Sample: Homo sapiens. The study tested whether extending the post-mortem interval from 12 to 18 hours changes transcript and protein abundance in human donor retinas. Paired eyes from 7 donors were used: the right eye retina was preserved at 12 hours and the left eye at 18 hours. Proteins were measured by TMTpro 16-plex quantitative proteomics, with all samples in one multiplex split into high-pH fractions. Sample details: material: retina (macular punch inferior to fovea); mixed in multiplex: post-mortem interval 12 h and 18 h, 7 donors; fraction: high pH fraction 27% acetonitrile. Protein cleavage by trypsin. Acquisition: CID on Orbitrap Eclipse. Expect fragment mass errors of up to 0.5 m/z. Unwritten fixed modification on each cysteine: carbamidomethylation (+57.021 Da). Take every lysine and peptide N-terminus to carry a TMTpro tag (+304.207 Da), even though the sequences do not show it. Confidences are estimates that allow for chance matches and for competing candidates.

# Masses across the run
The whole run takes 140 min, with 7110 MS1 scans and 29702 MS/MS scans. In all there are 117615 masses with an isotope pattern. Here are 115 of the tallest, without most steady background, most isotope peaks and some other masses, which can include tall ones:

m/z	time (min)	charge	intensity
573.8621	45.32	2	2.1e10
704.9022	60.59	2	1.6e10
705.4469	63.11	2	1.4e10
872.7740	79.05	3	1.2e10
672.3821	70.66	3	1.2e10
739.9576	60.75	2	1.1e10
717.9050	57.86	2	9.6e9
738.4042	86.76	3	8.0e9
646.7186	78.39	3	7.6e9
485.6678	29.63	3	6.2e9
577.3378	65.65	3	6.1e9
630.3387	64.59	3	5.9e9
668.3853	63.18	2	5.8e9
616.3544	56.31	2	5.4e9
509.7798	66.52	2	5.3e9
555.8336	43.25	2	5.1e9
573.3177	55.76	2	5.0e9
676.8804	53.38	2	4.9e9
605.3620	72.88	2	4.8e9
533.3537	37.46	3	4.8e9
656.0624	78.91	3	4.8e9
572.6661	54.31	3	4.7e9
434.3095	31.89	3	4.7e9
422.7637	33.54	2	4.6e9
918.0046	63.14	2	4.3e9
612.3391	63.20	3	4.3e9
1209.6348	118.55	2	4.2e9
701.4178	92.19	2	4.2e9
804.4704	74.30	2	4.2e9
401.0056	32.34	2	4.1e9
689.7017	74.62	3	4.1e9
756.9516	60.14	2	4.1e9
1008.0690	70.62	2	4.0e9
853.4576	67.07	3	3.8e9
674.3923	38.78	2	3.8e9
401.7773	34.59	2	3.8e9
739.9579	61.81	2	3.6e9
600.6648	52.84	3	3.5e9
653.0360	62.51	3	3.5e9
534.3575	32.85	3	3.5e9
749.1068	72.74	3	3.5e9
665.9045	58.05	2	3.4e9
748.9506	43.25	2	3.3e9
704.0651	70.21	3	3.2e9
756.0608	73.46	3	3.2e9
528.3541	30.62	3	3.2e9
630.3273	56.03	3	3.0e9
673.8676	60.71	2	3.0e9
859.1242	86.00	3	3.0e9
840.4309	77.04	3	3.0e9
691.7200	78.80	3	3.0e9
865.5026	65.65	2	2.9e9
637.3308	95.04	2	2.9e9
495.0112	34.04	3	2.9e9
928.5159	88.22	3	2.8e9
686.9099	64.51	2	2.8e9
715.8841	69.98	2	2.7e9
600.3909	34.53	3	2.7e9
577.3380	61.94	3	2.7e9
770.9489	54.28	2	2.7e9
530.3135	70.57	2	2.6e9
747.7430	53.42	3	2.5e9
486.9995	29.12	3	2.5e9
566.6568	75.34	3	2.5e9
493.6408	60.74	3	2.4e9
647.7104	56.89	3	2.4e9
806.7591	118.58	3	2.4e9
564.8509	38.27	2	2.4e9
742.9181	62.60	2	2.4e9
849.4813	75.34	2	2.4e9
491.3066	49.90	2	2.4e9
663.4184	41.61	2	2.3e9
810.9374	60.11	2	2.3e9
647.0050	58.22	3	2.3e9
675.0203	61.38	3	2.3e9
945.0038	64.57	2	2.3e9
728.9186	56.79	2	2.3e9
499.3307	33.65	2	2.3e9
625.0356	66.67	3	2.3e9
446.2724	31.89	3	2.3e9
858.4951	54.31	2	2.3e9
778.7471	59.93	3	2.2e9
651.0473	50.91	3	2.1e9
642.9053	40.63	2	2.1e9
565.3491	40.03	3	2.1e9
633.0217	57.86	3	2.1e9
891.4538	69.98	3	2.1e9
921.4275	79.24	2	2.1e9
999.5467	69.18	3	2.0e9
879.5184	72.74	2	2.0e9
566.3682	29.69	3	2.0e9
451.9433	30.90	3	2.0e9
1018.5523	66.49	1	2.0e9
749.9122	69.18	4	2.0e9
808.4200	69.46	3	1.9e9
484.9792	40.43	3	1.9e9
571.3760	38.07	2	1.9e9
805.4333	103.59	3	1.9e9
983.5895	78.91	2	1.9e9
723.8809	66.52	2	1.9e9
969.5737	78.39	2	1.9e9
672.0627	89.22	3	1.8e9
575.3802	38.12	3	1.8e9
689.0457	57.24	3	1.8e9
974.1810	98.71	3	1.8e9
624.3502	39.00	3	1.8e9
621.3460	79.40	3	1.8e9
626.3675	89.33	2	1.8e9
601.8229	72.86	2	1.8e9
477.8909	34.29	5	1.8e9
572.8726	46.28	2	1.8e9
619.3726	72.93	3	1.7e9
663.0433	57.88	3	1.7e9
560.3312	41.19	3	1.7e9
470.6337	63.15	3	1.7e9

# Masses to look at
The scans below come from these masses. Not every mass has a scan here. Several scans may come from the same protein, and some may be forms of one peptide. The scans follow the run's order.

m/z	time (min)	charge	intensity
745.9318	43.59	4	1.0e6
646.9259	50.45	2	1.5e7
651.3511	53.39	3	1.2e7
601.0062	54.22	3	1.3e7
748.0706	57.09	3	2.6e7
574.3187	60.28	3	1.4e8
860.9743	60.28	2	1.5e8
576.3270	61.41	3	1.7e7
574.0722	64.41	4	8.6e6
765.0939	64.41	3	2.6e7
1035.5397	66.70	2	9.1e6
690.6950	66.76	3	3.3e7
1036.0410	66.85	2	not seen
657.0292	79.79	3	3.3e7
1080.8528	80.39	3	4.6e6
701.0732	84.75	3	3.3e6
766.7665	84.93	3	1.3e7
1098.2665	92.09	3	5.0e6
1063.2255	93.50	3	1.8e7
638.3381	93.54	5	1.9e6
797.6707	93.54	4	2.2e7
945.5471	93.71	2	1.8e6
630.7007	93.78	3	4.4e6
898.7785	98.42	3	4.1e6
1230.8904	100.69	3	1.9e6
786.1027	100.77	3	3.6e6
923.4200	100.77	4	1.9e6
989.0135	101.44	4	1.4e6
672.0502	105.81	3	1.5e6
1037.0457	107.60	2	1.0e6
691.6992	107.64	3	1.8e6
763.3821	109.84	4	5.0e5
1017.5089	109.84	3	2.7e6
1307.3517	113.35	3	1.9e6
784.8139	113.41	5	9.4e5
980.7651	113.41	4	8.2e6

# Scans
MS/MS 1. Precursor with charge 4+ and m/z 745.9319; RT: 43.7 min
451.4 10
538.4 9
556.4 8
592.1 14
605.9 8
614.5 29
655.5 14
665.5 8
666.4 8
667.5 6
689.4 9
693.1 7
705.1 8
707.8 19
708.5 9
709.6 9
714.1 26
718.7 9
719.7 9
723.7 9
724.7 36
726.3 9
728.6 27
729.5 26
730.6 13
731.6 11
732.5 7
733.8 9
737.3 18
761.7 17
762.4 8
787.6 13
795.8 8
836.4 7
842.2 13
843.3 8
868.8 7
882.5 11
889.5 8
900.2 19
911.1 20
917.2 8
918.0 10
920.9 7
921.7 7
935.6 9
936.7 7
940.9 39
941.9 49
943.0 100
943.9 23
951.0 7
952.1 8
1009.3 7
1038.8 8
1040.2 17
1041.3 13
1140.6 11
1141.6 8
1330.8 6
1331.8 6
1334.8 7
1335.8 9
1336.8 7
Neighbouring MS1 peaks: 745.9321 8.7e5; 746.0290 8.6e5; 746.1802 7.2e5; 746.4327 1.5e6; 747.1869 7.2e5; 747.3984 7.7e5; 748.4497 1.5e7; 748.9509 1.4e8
Suggested sequence: KVQFAPEKPGPQPSAETTR
Est. probability: 98%
Matched peaks:
556.4  b4 2+
592.1  b5 2+
705.1  b7 2+
761.7  y7
889.5  y8
900.2  y14 2+
935.6  y15 2+
1009.3  y16 2+
1140.6  y11
1141.6  y11 13C

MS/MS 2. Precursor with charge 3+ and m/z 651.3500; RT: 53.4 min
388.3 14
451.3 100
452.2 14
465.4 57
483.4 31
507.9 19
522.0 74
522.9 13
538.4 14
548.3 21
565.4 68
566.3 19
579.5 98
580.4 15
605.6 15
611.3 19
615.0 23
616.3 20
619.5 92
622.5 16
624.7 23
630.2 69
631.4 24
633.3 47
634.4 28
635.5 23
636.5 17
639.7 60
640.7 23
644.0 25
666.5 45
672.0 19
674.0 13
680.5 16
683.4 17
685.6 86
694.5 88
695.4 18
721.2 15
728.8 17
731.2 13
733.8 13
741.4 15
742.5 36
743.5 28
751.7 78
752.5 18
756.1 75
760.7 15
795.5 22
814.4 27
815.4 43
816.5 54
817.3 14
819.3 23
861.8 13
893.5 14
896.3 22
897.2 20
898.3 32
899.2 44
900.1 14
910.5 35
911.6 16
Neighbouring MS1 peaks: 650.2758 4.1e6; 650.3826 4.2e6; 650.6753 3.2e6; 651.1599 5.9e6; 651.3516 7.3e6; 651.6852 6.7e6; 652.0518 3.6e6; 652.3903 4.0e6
Suggested sequence: HVSDWLDETNK
Est. probability: 99%
Matched peaks:
451.3  y1
452.2  y1 13C
465.4  b5 2+
522.0  b6 2+
565.4  y2
566.3  y2 13C
579.5  b7 2+
605.6  y7 2+
644.0  b8 2+
666.5  y3
694.5  b9 2+
751.7  b10 2+
756.1  y10 2+
795.5  y4
910.5  y5
911.6  y5 13C

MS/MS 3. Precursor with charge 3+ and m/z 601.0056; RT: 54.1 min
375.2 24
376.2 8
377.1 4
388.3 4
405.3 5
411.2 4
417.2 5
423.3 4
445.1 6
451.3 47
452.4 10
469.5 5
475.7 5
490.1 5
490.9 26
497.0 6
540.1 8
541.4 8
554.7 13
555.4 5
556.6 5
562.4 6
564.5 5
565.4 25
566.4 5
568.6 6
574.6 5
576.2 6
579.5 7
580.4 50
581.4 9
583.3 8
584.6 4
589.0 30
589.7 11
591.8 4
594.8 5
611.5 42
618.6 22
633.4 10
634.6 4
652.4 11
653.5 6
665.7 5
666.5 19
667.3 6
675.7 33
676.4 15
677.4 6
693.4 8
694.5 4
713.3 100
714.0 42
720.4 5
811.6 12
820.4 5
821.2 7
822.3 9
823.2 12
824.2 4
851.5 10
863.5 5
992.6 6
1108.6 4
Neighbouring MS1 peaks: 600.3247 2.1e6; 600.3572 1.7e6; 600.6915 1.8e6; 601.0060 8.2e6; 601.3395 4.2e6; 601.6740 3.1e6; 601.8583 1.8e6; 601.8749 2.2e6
Suggested sequence: SQISMEQLEK
Est. probability: 99%
Matched peaks:
411.2  y4 2+
451.3  y1
452.4  y1 13C
490.9  b6 2+
541.4  y6 2+
554.7  b7 2+
562.4  y2-H2O
580.4  y2
581.4  y2 13C
611.5  b8 2+
633.4  b3
634.6  b3 13C
675.7  b9 2+
693.4  y3
694.5  y3 13C
720.4  b4
851.5  b5
1108.6  b7

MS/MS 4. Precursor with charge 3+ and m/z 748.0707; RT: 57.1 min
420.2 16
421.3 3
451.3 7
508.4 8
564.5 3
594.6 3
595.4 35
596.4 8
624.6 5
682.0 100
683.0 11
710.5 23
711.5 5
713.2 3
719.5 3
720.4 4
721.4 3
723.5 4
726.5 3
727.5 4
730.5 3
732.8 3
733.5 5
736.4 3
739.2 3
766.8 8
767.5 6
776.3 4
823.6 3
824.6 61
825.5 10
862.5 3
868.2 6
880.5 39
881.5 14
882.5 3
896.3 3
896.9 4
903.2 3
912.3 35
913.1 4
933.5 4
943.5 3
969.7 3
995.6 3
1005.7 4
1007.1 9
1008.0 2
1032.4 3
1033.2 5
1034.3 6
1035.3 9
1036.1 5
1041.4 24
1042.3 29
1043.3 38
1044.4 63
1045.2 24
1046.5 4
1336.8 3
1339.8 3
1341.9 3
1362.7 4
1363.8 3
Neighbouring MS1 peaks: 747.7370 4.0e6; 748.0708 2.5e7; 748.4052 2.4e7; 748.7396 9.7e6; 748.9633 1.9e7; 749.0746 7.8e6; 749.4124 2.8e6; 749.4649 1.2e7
Suggested sequence: N(+0.98)RPTSISWDGLDSGK
Est. probability: 98%
Matched peaks:
420.2  b1
421.3  b1 13C
451.3  y1
508.4  y2
595.4  y3
596.4  y3 13C
624.6  b8 2+
682.0  b9 2+
710.5  y4 or b10 2+
766.8  b11 2+
823.6  y5
824.6  b12 2+
862.5  y6-H2O
868.2  b13 2+
880.5  y6
881.5  y6 13C
912.3  y14 2+
995.6  y7
1362.7  b9

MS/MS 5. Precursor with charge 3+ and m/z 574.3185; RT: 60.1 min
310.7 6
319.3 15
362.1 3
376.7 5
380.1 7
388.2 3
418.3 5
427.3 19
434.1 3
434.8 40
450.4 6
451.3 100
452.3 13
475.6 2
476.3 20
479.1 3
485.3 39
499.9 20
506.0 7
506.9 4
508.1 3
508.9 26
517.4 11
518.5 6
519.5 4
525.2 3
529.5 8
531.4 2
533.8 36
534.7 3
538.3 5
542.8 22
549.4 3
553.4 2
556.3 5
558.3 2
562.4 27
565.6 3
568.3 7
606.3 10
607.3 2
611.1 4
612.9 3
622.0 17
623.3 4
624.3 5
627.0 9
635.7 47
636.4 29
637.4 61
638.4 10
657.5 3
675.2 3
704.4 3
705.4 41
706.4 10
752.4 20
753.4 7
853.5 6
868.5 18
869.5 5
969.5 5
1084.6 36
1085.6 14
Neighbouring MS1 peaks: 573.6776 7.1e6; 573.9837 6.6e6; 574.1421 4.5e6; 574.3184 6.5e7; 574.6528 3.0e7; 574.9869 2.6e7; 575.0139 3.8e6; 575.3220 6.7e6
Suggested sequence: SDVVYTDWK
Est. probability: 99%
Matched peaks:
319.3  y2 2+
376.7  y3 2+
427.3  y4 2+
434.8  b5 2+
451.3  y1
452.3  y1 13C
476.3  b6-H2O 2+
485.3  b6 2+
499.9  y5-H2O 2+
508.9  y5 2+
533.8  b7-H2O 2+
542.8  b7 2+
558.3  y6 2+
606.3  b3
607.3  b3 13C
627.0  b8-H2O 2+
635.7  b8 2+
637.4  y2
638.4  y2 13C
705.4  b4
706.4  b4 13C
752.4  y3
753.4  y3 13C
853.5  y4
868.5  b5
869.5  b5 13C
969.5  b6
1084.6  b7
1085.6  b7 13C

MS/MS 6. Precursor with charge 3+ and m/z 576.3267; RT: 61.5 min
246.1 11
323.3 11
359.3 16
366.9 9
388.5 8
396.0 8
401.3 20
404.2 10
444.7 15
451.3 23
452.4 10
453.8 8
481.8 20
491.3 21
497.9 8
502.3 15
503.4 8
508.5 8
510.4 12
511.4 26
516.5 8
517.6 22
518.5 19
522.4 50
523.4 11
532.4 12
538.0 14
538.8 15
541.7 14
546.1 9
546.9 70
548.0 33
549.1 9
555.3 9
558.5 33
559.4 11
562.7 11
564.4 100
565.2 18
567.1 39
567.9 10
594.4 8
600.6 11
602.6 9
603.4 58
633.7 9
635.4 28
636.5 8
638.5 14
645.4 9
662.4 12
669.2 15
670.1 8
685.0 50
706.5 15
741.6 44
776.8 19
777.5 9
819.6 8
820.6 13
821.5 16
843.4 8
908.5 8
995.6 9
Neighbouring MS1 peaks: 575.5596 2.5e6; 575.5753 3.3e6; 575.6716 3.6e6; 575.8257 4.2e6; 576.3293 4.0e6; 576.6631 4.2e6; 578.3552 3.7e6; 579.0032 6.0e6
Suggested sequence: VLQSSSDAIYLAR
Est. probability: 99%
Matched peaks:
246.1  y2
359.3  y3
404.2  b1
453.8  b6 2+
502.3  b7-H2O 2+
511.4  b7 2+
522.4  y4
523.4  y4 13C
538.0  b8-H2O 2+
546.9  b8 2+
594.4  b9-H2O 2+
603.4  b9 2+
635.4  y5
636.5  y5 13C
645.4  b3
662.4  y12 2+
685.0  b10 2+
706.5  y6
741.6  b11 2+
819.6  b5
821.5  y7
908.5  y8
995.6  y9

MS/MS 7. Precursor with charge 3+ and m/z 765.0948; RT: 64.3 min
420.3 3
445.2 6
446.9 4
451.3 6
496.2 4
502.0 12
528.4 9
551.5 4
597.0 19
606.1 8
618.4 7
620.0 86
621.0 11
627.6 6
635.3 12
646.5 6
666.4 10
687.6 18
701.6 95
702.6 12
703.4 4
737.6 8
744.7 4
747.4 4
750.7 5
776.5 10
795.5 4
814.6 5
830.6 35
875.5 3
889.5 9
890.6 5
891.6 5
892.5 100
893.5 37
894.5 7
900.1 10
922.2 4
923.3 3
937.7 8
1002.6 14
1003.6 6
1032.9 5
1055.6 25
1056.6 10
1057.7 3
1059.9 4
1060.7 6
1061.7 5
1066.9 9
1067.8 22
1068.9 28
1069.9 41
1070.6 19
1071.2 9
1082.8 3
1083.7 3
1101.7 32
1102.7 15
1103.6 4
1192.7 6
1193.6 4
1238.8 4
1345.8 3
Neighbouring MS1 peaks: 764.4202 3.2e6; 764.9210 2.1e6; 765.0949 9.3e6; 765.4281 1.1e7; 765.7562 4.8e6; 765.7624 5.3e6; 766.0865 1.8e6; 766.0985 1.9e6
Suggested sequence: DLNEILVHYPESQK
Est. probability: 99%
Matched peaks:
420.3  b1
446.9  y5 2+
451.3  y1
502.0  b6 2+
528.4  y6 2+
551.5  b7 2+
597.0  y7 2+
620.0  b8 2+
646.5  y8 2+
666.4  y3
701.6  b9 2+
776.5  b4
795.5  y4
814.6  b11 2+
875.5  y5-NH3
889.5  b5
890.6  b5 13C
892.5  y5
893.5  y5 13C
922.2  b13 2+
937.7  y13 2+
1002.6  b6
1003.6  b6 13C
1055.6  y6
1056.6  y6 13C
1083.7  b7-H2O
1101.7  b7
1102.7  b7 13C
1192.7  y7
1193.6  y7 13C
1238.8  b8

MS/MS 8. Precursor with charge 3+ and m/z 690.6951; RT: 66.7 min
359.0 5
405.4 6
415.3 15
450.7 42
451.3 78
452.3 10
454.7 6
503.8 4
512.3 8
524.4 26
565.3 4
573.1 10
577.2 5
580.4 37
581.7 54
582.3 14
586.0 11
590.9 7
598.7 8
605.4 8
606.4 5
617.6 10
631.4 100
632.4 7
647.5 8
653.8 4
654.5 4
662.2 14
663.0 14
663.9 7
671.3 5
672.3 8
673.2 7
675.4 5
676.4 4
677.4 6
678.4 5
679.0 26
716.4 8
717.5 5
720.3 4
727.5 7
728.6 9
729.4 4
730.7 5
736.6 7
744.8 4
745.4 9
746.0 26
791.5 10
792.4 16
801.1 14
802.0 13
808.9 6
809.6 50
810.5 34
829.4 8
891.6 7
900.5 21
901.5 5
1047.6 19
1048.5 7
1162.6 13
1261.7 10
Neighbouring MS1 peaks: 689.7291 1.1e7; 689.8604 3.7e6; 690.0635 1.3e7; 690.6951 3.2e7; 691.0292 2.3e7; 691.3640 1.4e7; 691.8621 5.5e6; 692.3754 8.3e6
Suggested sequence: TYM(+15.99)LAFDVNDEK
Est. probability: 99%
Matched peaks:
405.4  y4 2+
415.3  b4 2+
451.3  y1
452.3  y1 13C
512.3  y6 2+
524.4  b6 2+
573.1  b7-H2O 2+
580.4  y2
581.7  b7 2+
586.0  y7 2+
631.4  b8 2+
677.4  y3-H2O
716.4  b3
746.0  b10 2+
791.5  y4-H2O
792.4  y4-NH3
809.6  y4
829.4  b4
891.6  y5-NH3
900.5  b5
901.5  b5 13C
1047.6  b6
1048.5  b6 13C
1162.6  b7
1261.7  b8

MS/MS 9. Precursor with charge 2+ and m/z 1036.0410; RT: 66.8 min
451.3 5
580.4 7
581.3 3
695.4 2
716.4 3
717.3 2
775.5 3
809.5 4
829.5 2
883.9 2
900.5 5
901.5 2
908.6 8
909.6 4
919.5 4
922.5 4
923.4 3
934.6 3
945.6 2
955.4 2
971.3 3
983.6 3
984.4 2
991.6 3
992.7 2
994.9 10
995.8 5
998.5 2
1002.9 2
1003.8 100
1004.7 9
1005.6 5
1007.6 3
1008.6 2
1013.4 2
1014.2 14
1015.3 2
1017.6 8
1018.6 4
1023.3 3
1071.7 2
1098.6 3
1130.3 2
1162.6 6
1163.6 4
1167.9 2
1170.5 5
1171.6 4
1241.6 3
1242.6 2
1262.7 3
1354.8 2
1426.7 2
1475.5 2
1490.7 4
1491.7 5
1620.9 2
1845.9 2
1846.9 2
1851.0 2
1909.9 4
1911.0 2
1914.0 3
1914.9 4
Suggested sequence: TYM(+15.99)LAFDVNDEK selected as M+1
Est. probability: 90%
Matched peaks:
451.3  y1
580.4  y2
581.3  y2 13C
695.4  y3
716.4  b3
809.5  y4
829.5  b4
900.5  b5
901.5  b5 13C
908.6  y5
909.6  y5 13C
1162.6  b7
1163.6  b7 13C
1170.5  y7
1171.6  y7 13C
1241.6  y8
1242.6  y8 13C
1354.8  y9
1490.7  b10

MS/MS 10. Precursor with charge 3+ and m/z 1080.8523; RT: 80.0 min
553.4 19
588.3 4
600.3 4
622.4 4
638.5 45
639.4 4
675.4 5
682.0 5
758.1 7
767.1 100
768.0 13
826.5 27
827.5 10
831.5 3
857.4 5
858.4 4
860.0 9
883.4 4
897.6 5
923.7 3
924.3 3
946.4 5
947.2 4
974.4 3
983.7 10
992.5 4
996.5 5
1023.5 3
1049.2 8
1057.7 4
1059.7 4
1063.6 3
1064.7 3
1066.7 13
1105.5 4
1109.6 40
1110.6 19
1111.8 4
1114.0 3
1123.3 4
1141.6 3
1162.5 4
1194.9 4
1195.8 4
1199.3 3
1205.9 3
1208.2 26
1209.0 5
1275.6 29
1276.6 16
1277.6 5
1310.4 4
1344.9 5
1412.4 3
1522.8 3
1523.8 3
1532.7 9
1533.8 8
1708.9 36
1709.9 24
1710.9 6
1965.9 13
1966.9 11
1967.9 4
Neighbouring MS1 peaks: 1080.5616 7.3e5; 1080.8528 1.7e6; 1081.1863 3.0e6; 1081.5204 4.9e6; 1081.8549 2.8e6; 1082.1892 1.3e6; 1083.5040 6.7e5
Suggested sequence: GFIGFP(+15.99)GLP(+15.99)GDQGEP(+15.99)GSP(+15.99)GP(+15.99)P(+15.99)GFSGIDGAR
Est. probability: 75%
Matched peaks:
553.4  y11 2+
588.3  y6
622.4  b3
638.5  y13 2+
675.4  y7
682.0  y14 2+
767.1  y16 2+
826.5  b5
827.5  b5 13C
831.5  y17 2+
860.0  y18 2+
983.7  b17 2+
992.5  y10
996.5  b7
1066.7  y22 2+
1105.5  y11
1109.6  b8
1110.6  b8 13C
1114.0  y23-H2O 2+
1123.3  y23 2+
1162.5  y12
1208.2  y25 2+
1275.6  y13
1276.6  y13 13C
1310.4  y27 2+
1412.4  b26 2+
1522.8  b12
1523.8  b12 13C
1532.7  y16
1708.9  b14
1709.9  b14 13C
1965.9  b17
1966.9  b17 13C

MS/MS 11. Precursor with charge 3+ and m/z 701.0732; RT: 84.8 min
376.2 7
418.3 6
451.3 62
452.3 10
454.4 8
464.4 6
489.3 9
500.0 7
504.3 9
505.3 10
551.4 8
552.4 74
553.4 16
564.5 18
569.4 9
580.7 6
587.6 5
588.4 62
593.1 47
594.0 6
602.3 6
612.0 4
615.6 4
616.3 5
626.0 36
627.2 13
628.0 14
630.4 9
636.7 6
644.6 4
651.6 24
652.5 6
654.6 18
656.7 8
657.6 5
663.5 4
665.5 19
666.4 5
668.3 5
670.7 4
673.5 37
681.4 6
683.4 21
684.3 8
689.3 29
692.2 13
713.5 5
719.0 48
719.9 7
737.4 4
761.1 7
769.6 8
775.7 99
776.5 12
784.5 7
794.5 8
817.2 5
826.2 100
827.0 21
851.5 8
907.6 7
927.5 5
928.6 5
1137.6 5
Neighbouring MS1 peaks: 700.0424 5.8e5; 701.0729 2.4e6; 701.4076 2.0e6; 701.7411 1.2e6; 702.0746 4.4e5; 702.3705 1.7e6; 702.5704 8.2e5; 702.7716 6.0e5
Suggested sequence: NYVLIDDIGEITK
Est. probability: 99%
Matched peaks:
451.3  y1
452.3  y1 13C
552.4  y2
553.4  y2 13C
569.4  b7 2+
626.0  b8 2+
654.6  y9 2+ or b9 2+
665.5  y3
666.4  y3 13C
681.4  b3
719.0  b10 2+
775.7  b11 2+
826.2  b12 2+
851.5  y5
907.6  b5
1137.6  b7

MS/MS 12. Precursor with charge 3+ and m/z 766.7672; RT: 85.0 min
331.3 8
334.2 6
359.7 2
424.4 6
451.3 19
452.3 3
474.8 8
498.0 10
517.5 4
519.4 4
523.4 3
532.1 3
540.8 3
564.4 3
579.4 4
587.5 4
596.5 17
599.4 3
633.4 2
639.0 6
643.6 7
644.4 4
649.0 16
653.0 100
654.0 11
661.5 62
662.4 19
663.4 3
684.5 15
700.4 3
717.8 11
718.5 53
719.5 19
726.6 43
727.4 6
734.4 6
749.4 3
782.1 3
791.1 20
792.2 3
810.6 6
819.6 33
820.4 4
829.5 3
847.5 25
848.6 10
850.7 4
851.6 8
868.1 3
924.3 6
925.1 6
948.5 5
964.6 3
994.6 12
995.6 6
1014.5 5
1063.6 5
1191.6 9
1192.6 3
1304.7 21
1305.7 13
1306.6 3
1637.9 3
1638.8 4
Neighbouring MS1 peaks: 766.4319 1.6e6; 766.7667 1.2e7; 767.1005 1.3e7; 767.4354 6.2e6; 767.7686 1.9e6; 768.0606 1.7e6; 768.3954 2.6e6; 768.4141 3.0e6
Suggested sequence: SVNELTDQIFEGPLK
Est. probability: 99%
Matched peaks:
331.3  y3 2+
359.7  y4 2+
451.3  y1
452.3  y1 13C
474.8  b6 2+
498.0  y6 2+
523.4  b7-H2O 2+
564.4  y2
596.5  b8 2+
653.0  b9 2+
661.5  y3
662.4  y3 13C
700.4  y4-H2O
718.5  y4
719.5  y4 13C
726.6  y10 2+ or b10 2+
734.4  b4
782.1  b11-H2O 2+
791.1  b11 2+
810.6  b12-H2O 2+
819.6  b12 2+
847.5  y5 or b5
868.1  b13 2+
948.5  b6
994.6  y6
995.6  y6 13C
1063.6  b7
1191.6  b8
1192.6  b8 13C
1304.7  b9
1305.7  b9 13C
1637.9  b12

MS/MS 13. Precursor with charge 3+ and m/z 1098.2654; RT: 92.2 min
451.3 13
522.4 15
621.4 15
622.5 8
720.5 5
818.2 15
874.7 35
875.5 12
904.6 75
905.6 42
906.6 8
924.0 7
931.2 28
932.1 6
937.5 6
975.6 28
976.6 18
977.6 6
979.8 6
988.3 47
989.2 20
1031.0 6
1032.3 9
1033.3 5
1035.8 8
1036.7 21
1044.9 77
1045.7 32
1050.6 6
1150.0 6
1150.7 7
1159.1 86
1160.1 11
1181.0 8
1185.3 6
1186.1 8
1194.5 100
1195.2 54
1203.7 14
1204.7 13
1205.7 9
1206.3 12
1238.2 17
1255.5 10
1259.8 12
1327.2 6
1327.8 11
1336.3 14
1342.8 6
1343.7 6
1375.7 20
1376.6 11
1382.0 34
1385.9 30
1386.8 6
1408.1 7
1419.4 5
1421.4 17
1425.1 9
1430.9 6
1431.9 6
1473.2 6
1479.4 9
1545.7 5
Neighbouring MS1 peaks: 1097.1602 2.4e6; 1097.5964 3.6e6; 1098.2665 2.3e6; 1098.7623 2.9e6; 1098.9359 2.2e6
Suggested sequence: LTYAQHQEEDDLLN(+0.98)LIDAPSVVAK selected as M+1
Est. probability: 35%
Other possibilities: LTYAQ(+0.98)HQEEDDLLNLIDAPSVVAK selected as M+1, probability 30%; LTYAQHQ(+0.98)EEDDLLNLIDAPSVVAK selected as M+1, probability 20%
Matched peaks for the leading candidate:
451.3  y1
522.4  y2
621.4  y3
720.5  y4
818.2  b11 2+
874.7  b12 2+
904.6  y6
905.6  y6 13C
931.2  b13 2+
975.6  y7
976.6  y7 13C
988.3  b14 2+
1044.9  b15 2+
1159.1  b17 2+
1194.5  b18 2+
1203.7  y9
1204.7  y9 13C
1206.3  y19 2+
1327.2  b21-H2O 2+
1336.3  b21 2+
1385.9  b22 2+
1421.4  b23 2+

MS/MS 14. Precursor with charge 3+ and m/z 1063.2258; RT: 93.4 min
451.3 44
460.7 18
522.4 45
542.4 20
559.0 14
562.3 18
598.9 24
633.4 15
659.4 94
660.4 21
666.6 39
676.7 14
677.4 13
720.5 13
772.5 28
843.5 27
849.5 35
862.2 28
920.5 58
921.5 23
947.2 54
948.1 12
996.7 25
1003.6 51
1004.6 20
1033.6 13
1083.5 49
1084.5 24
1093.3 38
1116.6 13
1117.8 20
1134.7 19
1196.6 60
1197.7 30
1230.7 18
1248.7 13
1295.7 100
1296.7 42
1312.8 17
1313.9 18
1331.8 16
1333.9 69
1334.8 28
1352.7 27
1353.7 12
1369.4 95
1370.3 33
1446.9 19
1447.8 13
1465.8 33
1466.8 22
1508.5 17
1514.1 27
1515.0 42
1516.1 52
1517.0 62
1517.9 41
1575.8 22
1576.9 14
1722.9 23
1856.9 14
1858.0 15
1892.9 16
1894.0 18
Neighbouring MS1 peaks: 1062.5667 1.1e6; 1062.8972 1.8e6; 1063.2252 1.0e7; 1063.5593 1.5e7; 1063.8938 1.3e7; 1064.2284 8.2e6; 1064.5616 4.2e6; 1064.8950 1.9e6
Suggested sequence: QEASEAYLVGLFEDTNLCAIHAK
Est. probability: 99%
Matched peaks:
451.3  y1
460.7  b6 2+
522.4  y2
542.4  b7 2+
559.0  y7 2+
562.3  b2
598.9  b8 2+
633.4  b3
659.4  y3
660.4  y3 13C
666.6  y9 2+
720.5  b4
772.5  y4
843.5  y5
849.5  b5
862.2  y12 2+
920.5  b6
921.5  b6 13C
947.2  y14 2+
996.7  y15 2+
1003.6  y6
1004.6  y6 13C
1083.5  b7
1084.5  b7 13C
1093.3  b17 2+
1116.6  y7
1134.7  y17 2+
1196.6  b8
1197.7  b8 13C
1230.7  y8
1295.7  b9
1296.7  b9 13C
1313.9  y21 2+
1331.8  y9
1333.9  b21 2+
1352.7  b10
1353.7  b10 13C
1369.4  b22 2+
1446.9  y10
1465.8  b11
1466.8  b11 13C
1575.8  y11
1576.9  y11 13C
1722.9  y12
1856.9  b14
1858.0  b14 13C
1892.9  y14
1894.0  y14 13C

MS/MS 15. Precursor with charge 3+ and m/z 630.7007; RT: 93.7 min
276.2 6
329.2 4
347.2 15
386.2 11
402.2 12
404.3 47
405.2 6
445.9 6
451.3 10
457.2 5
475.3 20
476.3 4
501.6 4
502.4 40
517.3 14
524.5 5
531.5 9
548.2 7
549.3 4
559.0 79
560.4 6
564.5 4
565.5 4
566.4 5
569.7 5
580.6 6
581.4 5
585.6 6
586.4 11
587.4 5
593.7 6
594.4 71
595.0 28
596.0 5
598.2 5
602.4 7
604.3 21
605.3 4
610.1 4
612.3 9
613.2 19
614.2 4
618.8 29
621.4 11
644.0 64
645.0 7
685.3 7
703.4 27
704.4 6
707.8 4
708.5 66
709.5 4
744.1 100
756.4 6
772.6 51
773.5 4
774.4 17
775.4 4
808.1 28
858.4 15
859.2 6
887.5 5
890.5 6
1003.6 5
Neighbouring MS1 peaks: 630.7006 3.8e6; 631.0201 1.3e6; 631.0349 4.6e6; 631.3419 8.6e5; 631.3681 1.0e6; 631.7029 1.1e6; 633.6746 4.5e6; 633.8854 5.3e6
Suggested sequence: LTLEELLAVEAGATR
Est. probability: 99%
Matched peaks:
276.2  y2
329.2  y3-H2O
347.2  y3
386.2  y4-H2O
404.3  y4
405.2  y4 13C
457.2  y5-H2O
475.3  y5
476.3  y5 13C
502.4  b6 2+
559.0  b7 2+
565.5  y11 2+
594.4  b8 2+
604.3  y6
605.3  y6 13C
644.0  b9 2+
703.4  y7
704.4  y7 13C
708.5  b10 2+
744.1  b11 2+
756.4  y8-H2O
772.6  b12 2+
774.4  y8
775.4  y8 13C
808.1  b13 2+
858.4  b14 2+
887.5  y9
890.5  b5
1003.6  b6

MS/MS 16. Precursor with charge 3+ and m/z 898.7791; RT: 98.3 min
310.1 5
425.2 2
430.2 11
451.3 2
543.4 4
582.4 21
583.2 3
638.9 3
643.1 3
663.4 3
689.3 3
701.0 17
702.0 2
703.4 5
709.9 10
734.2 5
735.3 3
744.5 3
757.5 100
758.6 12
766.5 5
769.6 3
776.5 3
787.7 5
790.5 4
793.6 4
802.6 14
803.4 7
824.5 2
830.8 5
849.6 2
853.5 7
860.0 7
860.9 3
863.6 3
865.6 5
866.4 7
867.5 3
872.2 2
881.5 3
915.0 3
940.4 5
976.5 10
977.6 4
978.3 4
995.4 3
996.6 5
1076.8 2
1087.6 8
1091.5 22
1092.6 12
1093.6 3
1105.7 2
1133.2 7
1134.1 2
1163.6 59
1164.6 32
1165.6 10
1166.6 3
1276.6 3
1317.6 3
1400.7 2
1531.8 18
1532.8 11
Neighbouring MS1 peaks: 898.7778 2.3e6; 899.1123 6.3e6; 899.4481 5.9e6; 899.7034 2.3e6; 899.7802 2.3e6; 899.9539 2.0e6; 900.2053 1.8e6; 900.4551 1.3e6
Suggested sequence: AWDLWDPETLPAEYCLPSAR
Est. probability: 99%
Matched peaks:
430.2  y4
543.4  y5
582.4  y10 2+
638.9  y11 2+
689.3  y12 2+
703.4  y6
709.9  b9 2+
757.5  b10-H2O 2+
766.5  b10 2+
790.5  b4
802.6  y14 2+
860.0  y15 2+
866.4  y7
867.5  y7 13C
915.0  b13 2+
976.5  b5
977.6  b5 13C
995.4  y8
996.6  b14 2+
1091.5  b6
1092.6  b6 13C
1133.2  b16 2+
1163.6  y10
1164.6  y10 13C
1276.6  y11
1317.6  b8
1400.7  b9-H2O
1531.8  b10
1532.8  b10 13C

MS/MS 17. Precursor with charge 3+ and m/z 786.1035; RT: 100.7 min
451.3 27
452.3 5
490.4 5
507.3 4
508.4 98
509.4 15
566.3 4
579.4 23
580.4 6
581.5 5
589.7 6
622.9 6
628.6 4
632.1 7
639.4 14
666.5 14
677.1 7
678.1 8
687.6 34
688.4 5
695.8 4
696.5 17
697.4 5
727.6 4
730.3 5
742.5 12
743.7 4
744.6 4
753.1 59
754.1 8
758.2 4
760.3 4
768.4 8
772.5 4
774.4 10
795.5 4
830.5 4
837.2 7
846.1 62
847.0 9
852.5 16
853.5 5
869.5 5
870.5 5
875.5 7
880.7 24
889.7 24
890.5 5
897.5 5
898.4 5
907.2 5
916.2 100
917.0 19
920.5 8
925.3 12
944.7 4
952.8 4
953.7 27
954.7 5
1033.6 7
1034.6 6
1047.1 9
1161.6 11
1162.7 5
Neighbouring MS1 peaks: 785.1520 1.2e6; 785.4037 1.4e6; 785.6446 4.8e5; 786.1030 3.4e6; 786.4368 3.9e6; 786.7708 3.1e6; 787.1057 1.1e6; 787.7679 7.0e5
Suggested sequence: EIMEILQTELGESAGK
Est. probability: 99%
Matched peaks:
451.3  y1
452.3  y1 13C
490.4  y2-H2O
508.4  y2
509.4  y2 13C
579.4  y3
580.4  y3 13C
666.5  y4
687.6  b9-H2O 2+
696.5  b9 2+
753.1  b10 2+
795.5  y5
846.1  b12 2+
852.5  y6
853.5  y6 13C
880.7  b13-H2O 2+
889.7  b13 2+
916.2  b14-H2O 2+
920.5  b5
925.3  b14 2+
953.7  b15 2+
1033.6  b6
1034.6  b6 13C
1161.6  b7
1162.7  b7 13C

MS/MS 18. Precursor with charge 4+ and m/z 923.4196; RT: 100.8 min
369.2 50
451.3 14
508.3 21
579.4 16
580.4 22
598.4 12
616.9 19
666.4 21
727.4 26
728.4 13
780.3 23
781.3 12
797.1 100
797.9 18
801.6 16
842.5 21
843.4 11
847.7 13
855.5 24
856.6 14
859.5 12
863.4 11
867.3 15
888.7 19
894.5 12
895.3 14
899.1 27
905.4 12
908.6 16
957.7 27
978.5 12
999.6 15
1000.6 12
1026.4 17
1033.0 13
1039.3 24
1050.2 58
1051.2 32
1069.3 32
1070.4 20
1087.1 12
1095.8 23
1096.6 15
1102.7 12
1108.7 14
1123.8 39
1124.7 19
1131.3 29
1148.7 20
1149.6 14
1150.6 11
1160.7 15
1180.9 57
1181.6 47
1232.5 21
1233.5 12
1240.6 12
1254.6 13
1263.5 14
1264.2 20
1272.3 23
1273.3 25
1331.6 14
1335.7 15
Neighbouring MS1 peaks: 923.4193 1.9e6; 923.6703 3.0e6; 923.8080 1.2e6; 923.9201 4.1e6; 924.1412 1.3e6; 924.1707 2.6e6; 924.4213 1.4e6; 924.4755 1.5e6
Suggested sequence: GFAFDCDDVNFTTDNLCFVGLM(+15.99)SM(+15.99)IDPPR
Est. probability: 90%
Matched peaks:
369.2  y3
579.4  y5-H2O
580.4  b3
727.4  b4
728.4  b4 13C
797.1  b11 2+
842.5  b5
843.4  b5 13C
978.5  y8
999.6  y17 2+
1050.2  y18 2+
1069.3  b16 2+
1123.8  y19 2+
1148.7  y10
1149.6  y10 13C
1180.9  y20 2+
1232.5  b8
1233.5  b8 13C
1272.3  b19 2+
1331.6  b9

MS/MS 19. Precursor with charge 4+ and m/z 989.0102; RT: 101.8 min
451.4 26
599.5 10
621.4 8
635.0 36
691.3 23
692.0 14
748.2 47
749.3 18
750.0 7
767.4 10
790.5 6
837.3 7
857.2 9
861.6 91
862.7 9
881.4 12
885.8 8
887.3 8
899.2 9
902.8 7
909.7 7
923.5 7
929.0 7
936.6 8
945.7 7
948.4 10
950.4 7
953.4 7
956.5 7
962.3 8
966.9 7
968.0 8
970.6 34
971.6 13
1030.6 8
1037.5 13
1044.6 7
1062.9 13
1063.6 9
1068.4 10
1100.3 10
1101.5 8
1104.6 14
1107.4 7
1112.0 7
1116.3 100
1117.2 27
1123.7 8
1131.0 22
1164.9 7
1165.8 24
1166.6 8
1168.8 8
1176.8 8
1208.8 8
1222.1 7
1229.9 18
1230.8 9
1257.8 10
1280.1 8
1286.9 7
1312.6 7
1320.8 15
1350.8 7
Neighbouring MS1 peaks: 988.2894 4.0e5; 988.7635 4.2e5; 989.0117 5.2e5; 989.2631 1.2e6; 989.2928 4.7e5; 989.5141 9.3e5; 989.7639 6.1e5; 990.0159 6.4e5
Suggested sequence: TEAVFSEEALIQVPSDIPLQ(+0.98)SAATLGVNPCTAYR
Est. probability: 45%
Other possibilities: TEAVFSEEALIQ(+0.98)VPSDIPLQSAATLGVNPCTAYR, probability 15%; TEAVFSEEALIQVPSDIPLQSAATLGVNPCTAYR selected as M+1, probability 10%
Matched peaks for the leading candidate:
599.5  b8 2+
635.0  b9 2+
748.2  b11 2+
767.4  y6
881.4  y7
966.9  y18 2+
1037.5  y9
1068.4  b7 or y20 2+
1116.3  b18 2+
1229.9  y23 2+
1286.9  y24 2+

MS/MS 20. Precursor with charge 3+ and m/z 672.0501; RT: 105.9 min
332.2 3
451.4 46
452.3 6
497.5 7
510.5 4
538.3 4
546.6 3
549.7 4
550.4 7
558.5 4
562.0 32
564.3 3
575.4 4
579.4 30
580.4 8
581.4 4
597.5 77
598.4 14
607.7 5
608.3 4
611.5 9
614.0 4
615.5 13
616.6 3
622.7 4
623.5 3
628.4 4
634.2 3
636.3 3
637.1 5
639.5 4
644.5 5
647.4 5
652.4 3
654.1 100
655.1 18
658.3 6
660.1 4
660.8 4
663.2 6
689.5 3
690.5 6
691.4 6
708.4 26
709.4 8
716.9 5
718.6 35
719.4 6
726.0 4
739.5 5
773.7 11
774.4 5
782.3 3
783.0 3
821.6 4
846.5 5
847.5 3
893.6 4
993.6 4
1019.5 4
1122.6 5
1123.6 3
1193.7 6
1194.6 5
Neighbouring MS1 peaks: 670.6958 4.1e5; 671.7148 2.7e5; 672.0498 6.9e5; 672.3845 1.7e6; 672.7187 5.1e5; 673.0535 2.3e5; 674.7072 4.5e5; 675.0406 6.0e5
Suggested sequence: ALDELFEAIEQK
Est. probability: 99%
Matched peaks:
451.4  y1
452.3  y1 13C
562.0  b7 2+
579.4  y2
580.4  y2 13C
597.5  b8 2+
654.1  b9 2+
690.5  y3-H2O
691.4  y3-NH3
708.4  y3
718.6  b10 2+
773.7  b11-H2O 2+
821.6  y4
846.5  b5
847.5  b5 13C
993.6  b6
1122.6  b7
1123.6  b7 13C
1193.7  b8
1194.6  b8 13C

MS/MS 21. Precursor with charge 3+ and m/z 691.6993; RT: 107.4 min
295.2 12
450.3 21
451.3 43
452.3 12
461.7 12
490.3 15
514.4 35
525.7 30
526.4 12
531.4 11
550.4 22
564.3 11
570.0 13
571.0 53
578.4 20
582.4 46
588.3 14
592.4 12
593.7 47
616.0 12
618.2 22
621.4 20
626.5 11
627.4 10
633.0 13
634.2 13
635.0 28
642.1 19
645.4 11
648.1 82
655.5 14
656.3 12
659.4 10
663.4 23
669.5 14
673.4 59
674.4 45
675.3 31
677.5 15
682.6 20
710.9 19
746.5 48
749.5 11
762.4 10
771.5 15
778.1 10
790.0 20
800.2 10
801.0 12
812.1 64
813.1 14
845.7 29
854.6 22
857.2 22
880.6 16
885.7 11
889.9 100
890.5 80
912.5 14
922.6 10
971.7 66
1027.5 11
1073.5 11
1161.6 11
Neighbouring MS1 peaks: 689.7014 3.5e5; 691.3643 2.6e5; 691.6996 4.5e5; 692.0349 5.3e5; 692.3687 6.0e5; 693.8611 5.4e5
Suggested sequence: FQSAAIGALQEASEAYL
Est. probability: 90%
Matched peaks:
295.2  y2
525.7  b8 2+
564.3  y5-H2O
582.4  y5 or b9 2+
710.9  b11 2+
746.5  b12 2+
790.0  b13 2+
845.7  b14-H2O 2+
854.6  b14 2+
889.9  b15 2+
922.6  b6
971.7  b16 2+

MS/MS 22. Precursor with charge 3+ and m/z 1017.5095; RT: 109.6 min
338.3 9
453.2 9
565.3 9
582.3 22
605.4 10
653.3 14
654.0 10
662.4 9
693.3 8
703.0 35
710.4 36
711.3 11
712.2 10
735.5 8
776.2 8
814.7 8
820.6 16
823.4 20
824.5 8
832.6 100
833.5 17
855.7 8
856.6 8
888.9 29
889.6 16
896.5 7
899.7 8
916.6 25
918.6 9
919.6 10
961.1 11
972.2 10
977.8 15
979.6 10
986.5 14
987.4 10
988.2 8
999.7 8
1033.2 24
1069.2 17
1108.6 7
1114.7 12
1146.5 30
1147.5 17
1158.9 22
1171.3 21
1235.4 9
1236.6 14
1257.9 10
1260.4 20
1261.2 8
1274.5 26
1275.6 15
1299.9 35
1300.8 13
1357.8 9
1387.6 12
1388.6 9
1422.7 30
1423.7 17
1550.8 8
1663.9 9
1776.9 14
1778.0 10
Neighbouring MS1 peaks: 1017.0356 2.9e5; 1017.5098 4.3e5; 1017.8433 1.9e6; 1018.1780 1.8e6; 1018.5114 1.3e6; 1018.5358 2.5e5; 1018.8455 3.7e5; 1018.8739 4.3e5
Suggested sequence: FLGLDEEQSVQLLQCYLQEDYR
Est. probability: 99%
Matched peaks:
338.3  y2
453.2  y3
565.3  b2
582.3  y4
693.3  y5-NH3
703.0  b10-H2O 2+
710.4  y5
711.3  y5 13C
735.5  b4
776.2  b11 2+
823.4  y6
824.5  y6 13C
832.6  b12 2+
855.7  y13-H2O 2+
888.9  b13 2+
972.2  y15 2+
979.6  b6
986.5  y7
987.4  y7 13C
1033.2  b15 2+
1108.6  b7
1114.7  b16 2+
1146.5  y8
1147.5  y8 13C
1158.9  y18 2+
1171.3  b17 2+
1235.4  b18 2+
1236.6  b8
1274.5  y9
1275.6  y9 13C
1299.9  b19 2+
1387.6  y10
1388.6  y10 13C
1422.7  b10
1423.7  b10 13C
1550.8  b11
1663.9  b12
1776.9  b13
1778.0  b13 13C

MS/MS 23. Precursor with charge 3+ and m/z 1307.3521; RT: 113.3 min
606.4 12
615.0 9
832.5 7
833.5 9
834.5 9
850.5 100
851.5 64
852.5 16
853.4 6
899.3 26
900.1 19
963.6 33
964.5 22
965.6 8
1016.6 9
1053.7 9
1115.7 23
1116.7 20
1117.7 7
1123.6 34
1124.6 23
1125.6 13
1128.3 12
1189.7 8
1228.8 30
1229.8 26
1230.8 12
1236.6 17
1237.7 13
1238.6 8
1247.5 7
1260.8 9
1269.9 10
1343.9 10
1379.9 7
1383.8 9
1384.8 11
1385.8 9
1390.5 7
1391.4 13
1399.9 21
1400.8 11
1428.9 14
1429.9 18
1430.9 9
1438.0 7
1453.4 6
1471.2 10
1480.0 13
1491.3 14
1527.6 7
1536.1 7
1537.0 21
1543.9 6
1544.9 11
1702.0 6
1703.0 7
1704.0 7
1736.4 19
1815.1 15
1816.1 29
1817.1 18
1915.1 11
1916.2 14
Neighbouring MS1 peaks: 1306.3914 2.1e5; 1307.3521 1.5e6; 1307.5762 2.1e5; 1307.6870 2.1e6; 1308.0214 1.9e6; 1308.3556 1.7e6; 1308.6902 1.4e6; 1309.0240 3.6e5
Suggested sequence: SLTPVTLVLAEDGTIVDDDDYFLCLPSNTK
Est. probability: 90%
Matched peaks:
606.4  b3
615.0  b9 2+
832.5  y5-H2O
833.5  y5-NH3
850.5  y5
851.5  y5 13C
963.6  y6
964.5  y6 13C
1016.6  b7
1053.7  y15 2+
1115.7  b8
1116.7  b8 13C
1123.6  y7
1124.6  y7 13C
1228.8  b9
1229.8  b9 13C
1236.6  y8
1237.7  y8 13C
1383.8  y9
1390.5  b23-H2O 2+
1428.9  b11
1536.1  b25 2+
1543.9  b12
1702.0  b14
1703.0  b14 13C
1815.1  b15

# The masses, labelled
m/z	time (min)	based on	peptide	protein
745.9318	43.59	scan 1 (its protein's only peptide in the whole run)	KVQFAPEKPGPQPSAETTR	ARRB2 (rests on one peptide)
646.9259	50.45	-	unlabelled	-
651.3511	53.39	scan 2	HVSDWLDETNK	STRBP
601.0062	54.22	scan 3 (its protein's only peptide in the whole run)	SQISMEQLEK	CA14 (rests on one peptide)
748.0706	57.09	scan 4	N(+0.98)RPTSISWDGLDSGK	PEBP1
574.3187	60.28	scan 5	SDVVYTDWK	ORM1
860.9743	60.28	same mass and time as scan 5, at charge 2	SDVVYTDWK	ORM1
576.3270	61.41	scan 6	VLQSSSDAIYLAR	ACAA2
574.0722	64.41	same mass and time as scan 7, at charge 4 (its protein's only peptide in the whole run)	DLNEILVHYPESQK	CNGB1 (rests on one peptide)
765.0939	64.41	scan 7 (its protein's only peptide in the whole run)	DLNEILVHYPESQK	CNGB1 (rests on one peptide)
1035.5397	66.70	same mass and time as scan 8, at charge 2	TYM(+15.99)LAFDVNDEK	ORM1
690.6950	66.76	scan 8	TYM(+15.99)LAFDVNDEK	ORM1
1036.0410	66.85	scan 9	TYM(+15.99)LAFDVNDEK selected as M+1	ORM1
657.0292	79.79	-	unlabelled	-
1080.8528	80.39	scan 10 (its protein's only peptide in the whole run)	GFIGFP(+15.99)GLP(+15.99)GDQGEP(+15.99)GSP(+15.99)GP(+15.99)P(+15.99)GFSGIDGAR (uncertain)	COL4A4, if the peptide is right (rests on one peptide)
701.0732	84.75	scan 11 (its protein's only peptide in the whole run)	NYVLIDDIGEITK	PCLO (rests on one peptide)
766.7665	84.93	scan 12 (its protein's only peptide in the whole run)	SVNELTDQIFEGPLK	MYO7A (rests on one peptide)
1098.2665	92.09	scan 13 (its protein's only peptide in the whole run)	LTYAQHQEEDDLLN(+0.98)LIDAPSVVAK selected as M+1 (uncertain)	RHPN2 (rests on one peptide)
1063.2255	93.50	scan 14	QEASEAYLVGLFEDTNLCAIHAK	H3-3A (or a close relative)
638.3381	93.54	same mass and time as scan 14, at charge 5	QEASEAYLVGLFEDTNLCAIHAK	H3-3A (or a close relative)
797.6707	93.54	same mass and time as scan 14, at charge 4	QEASEAYLVGLFEDTNLCAIHAK	H3-3A (or a close relative)
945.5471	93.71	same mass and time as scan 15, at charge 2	LTLEELLAVEAGATR	NUDT16
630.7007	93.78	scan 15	LTLEELLAVEAGATR	NUDT16
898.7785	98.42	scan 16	AWDLWDPETLPAEYCLPSAR	FCSK
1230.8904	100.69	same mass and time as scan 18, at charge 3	GFAFDCDDVNFTTDNLCFVGLM(+15.99)SM(+15.99)IDPPR	ATP1A3
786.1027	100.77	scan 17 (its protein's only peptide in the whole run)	EIMEILQTELGESAGK	GCC2 (rests on one peptide)
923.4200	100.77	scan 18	GFAFDCDDVNFTTDNLCFVGLM(+15.99)SM(+15.99)IDPPR	ATP1A3
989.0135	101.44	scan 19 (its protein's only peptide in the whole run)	TEAVFSEEALIQVPSDIPLQ(+0.98)SAATLGVNPCTAYR (only a guess)	MECR, if the peptide is right (rests on one peptide)
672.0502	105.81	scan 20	ALDELFEAIEQK	INF2
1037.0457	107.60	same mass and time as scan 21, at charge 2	FQSAAIGALQEASEAYL	H3-3A (or a close relative)
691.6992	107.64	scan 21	FQSAAIGALQEASEAYL	H3-3A (or a close relative)
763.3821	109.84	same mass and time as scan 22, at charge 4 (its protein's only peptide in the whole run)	FLGLDEEQSVQLLQCYLQEDYR	NUP188 (rests on one peptide)
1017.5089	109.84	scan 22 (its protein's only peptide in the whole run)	FLGLDEEQSVQLLQCYLQEDYR	NUP188 (rests on one peptide)
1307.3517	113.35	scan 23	SLTPVTLVLAEDGTIVDDDDYFLCLPSNTK	DFFA
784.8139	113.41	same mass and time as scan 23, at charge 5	SLTPVTLVLAEDGTIVDDDDYFLCLPSNTK	DFFA
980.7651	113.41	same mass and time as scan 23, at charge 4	SLTPVTLVLAEDGTIVDDDDYFLCLPSNTK	DFFA

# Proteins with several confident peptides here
- Scans 5, 8 and 9: 2 peptides of Alpha-1-acid glycoprotein 1 (ORM1, P02763). These scans cover residues 127-138 and 171-179 of its 201 residues.
- Scans 14 and 21: 2 peptides of Histone H3.3 (H3-3A, P84243). These scans cover residues 85-116 of its 136 residues. Each could also come from a close relative.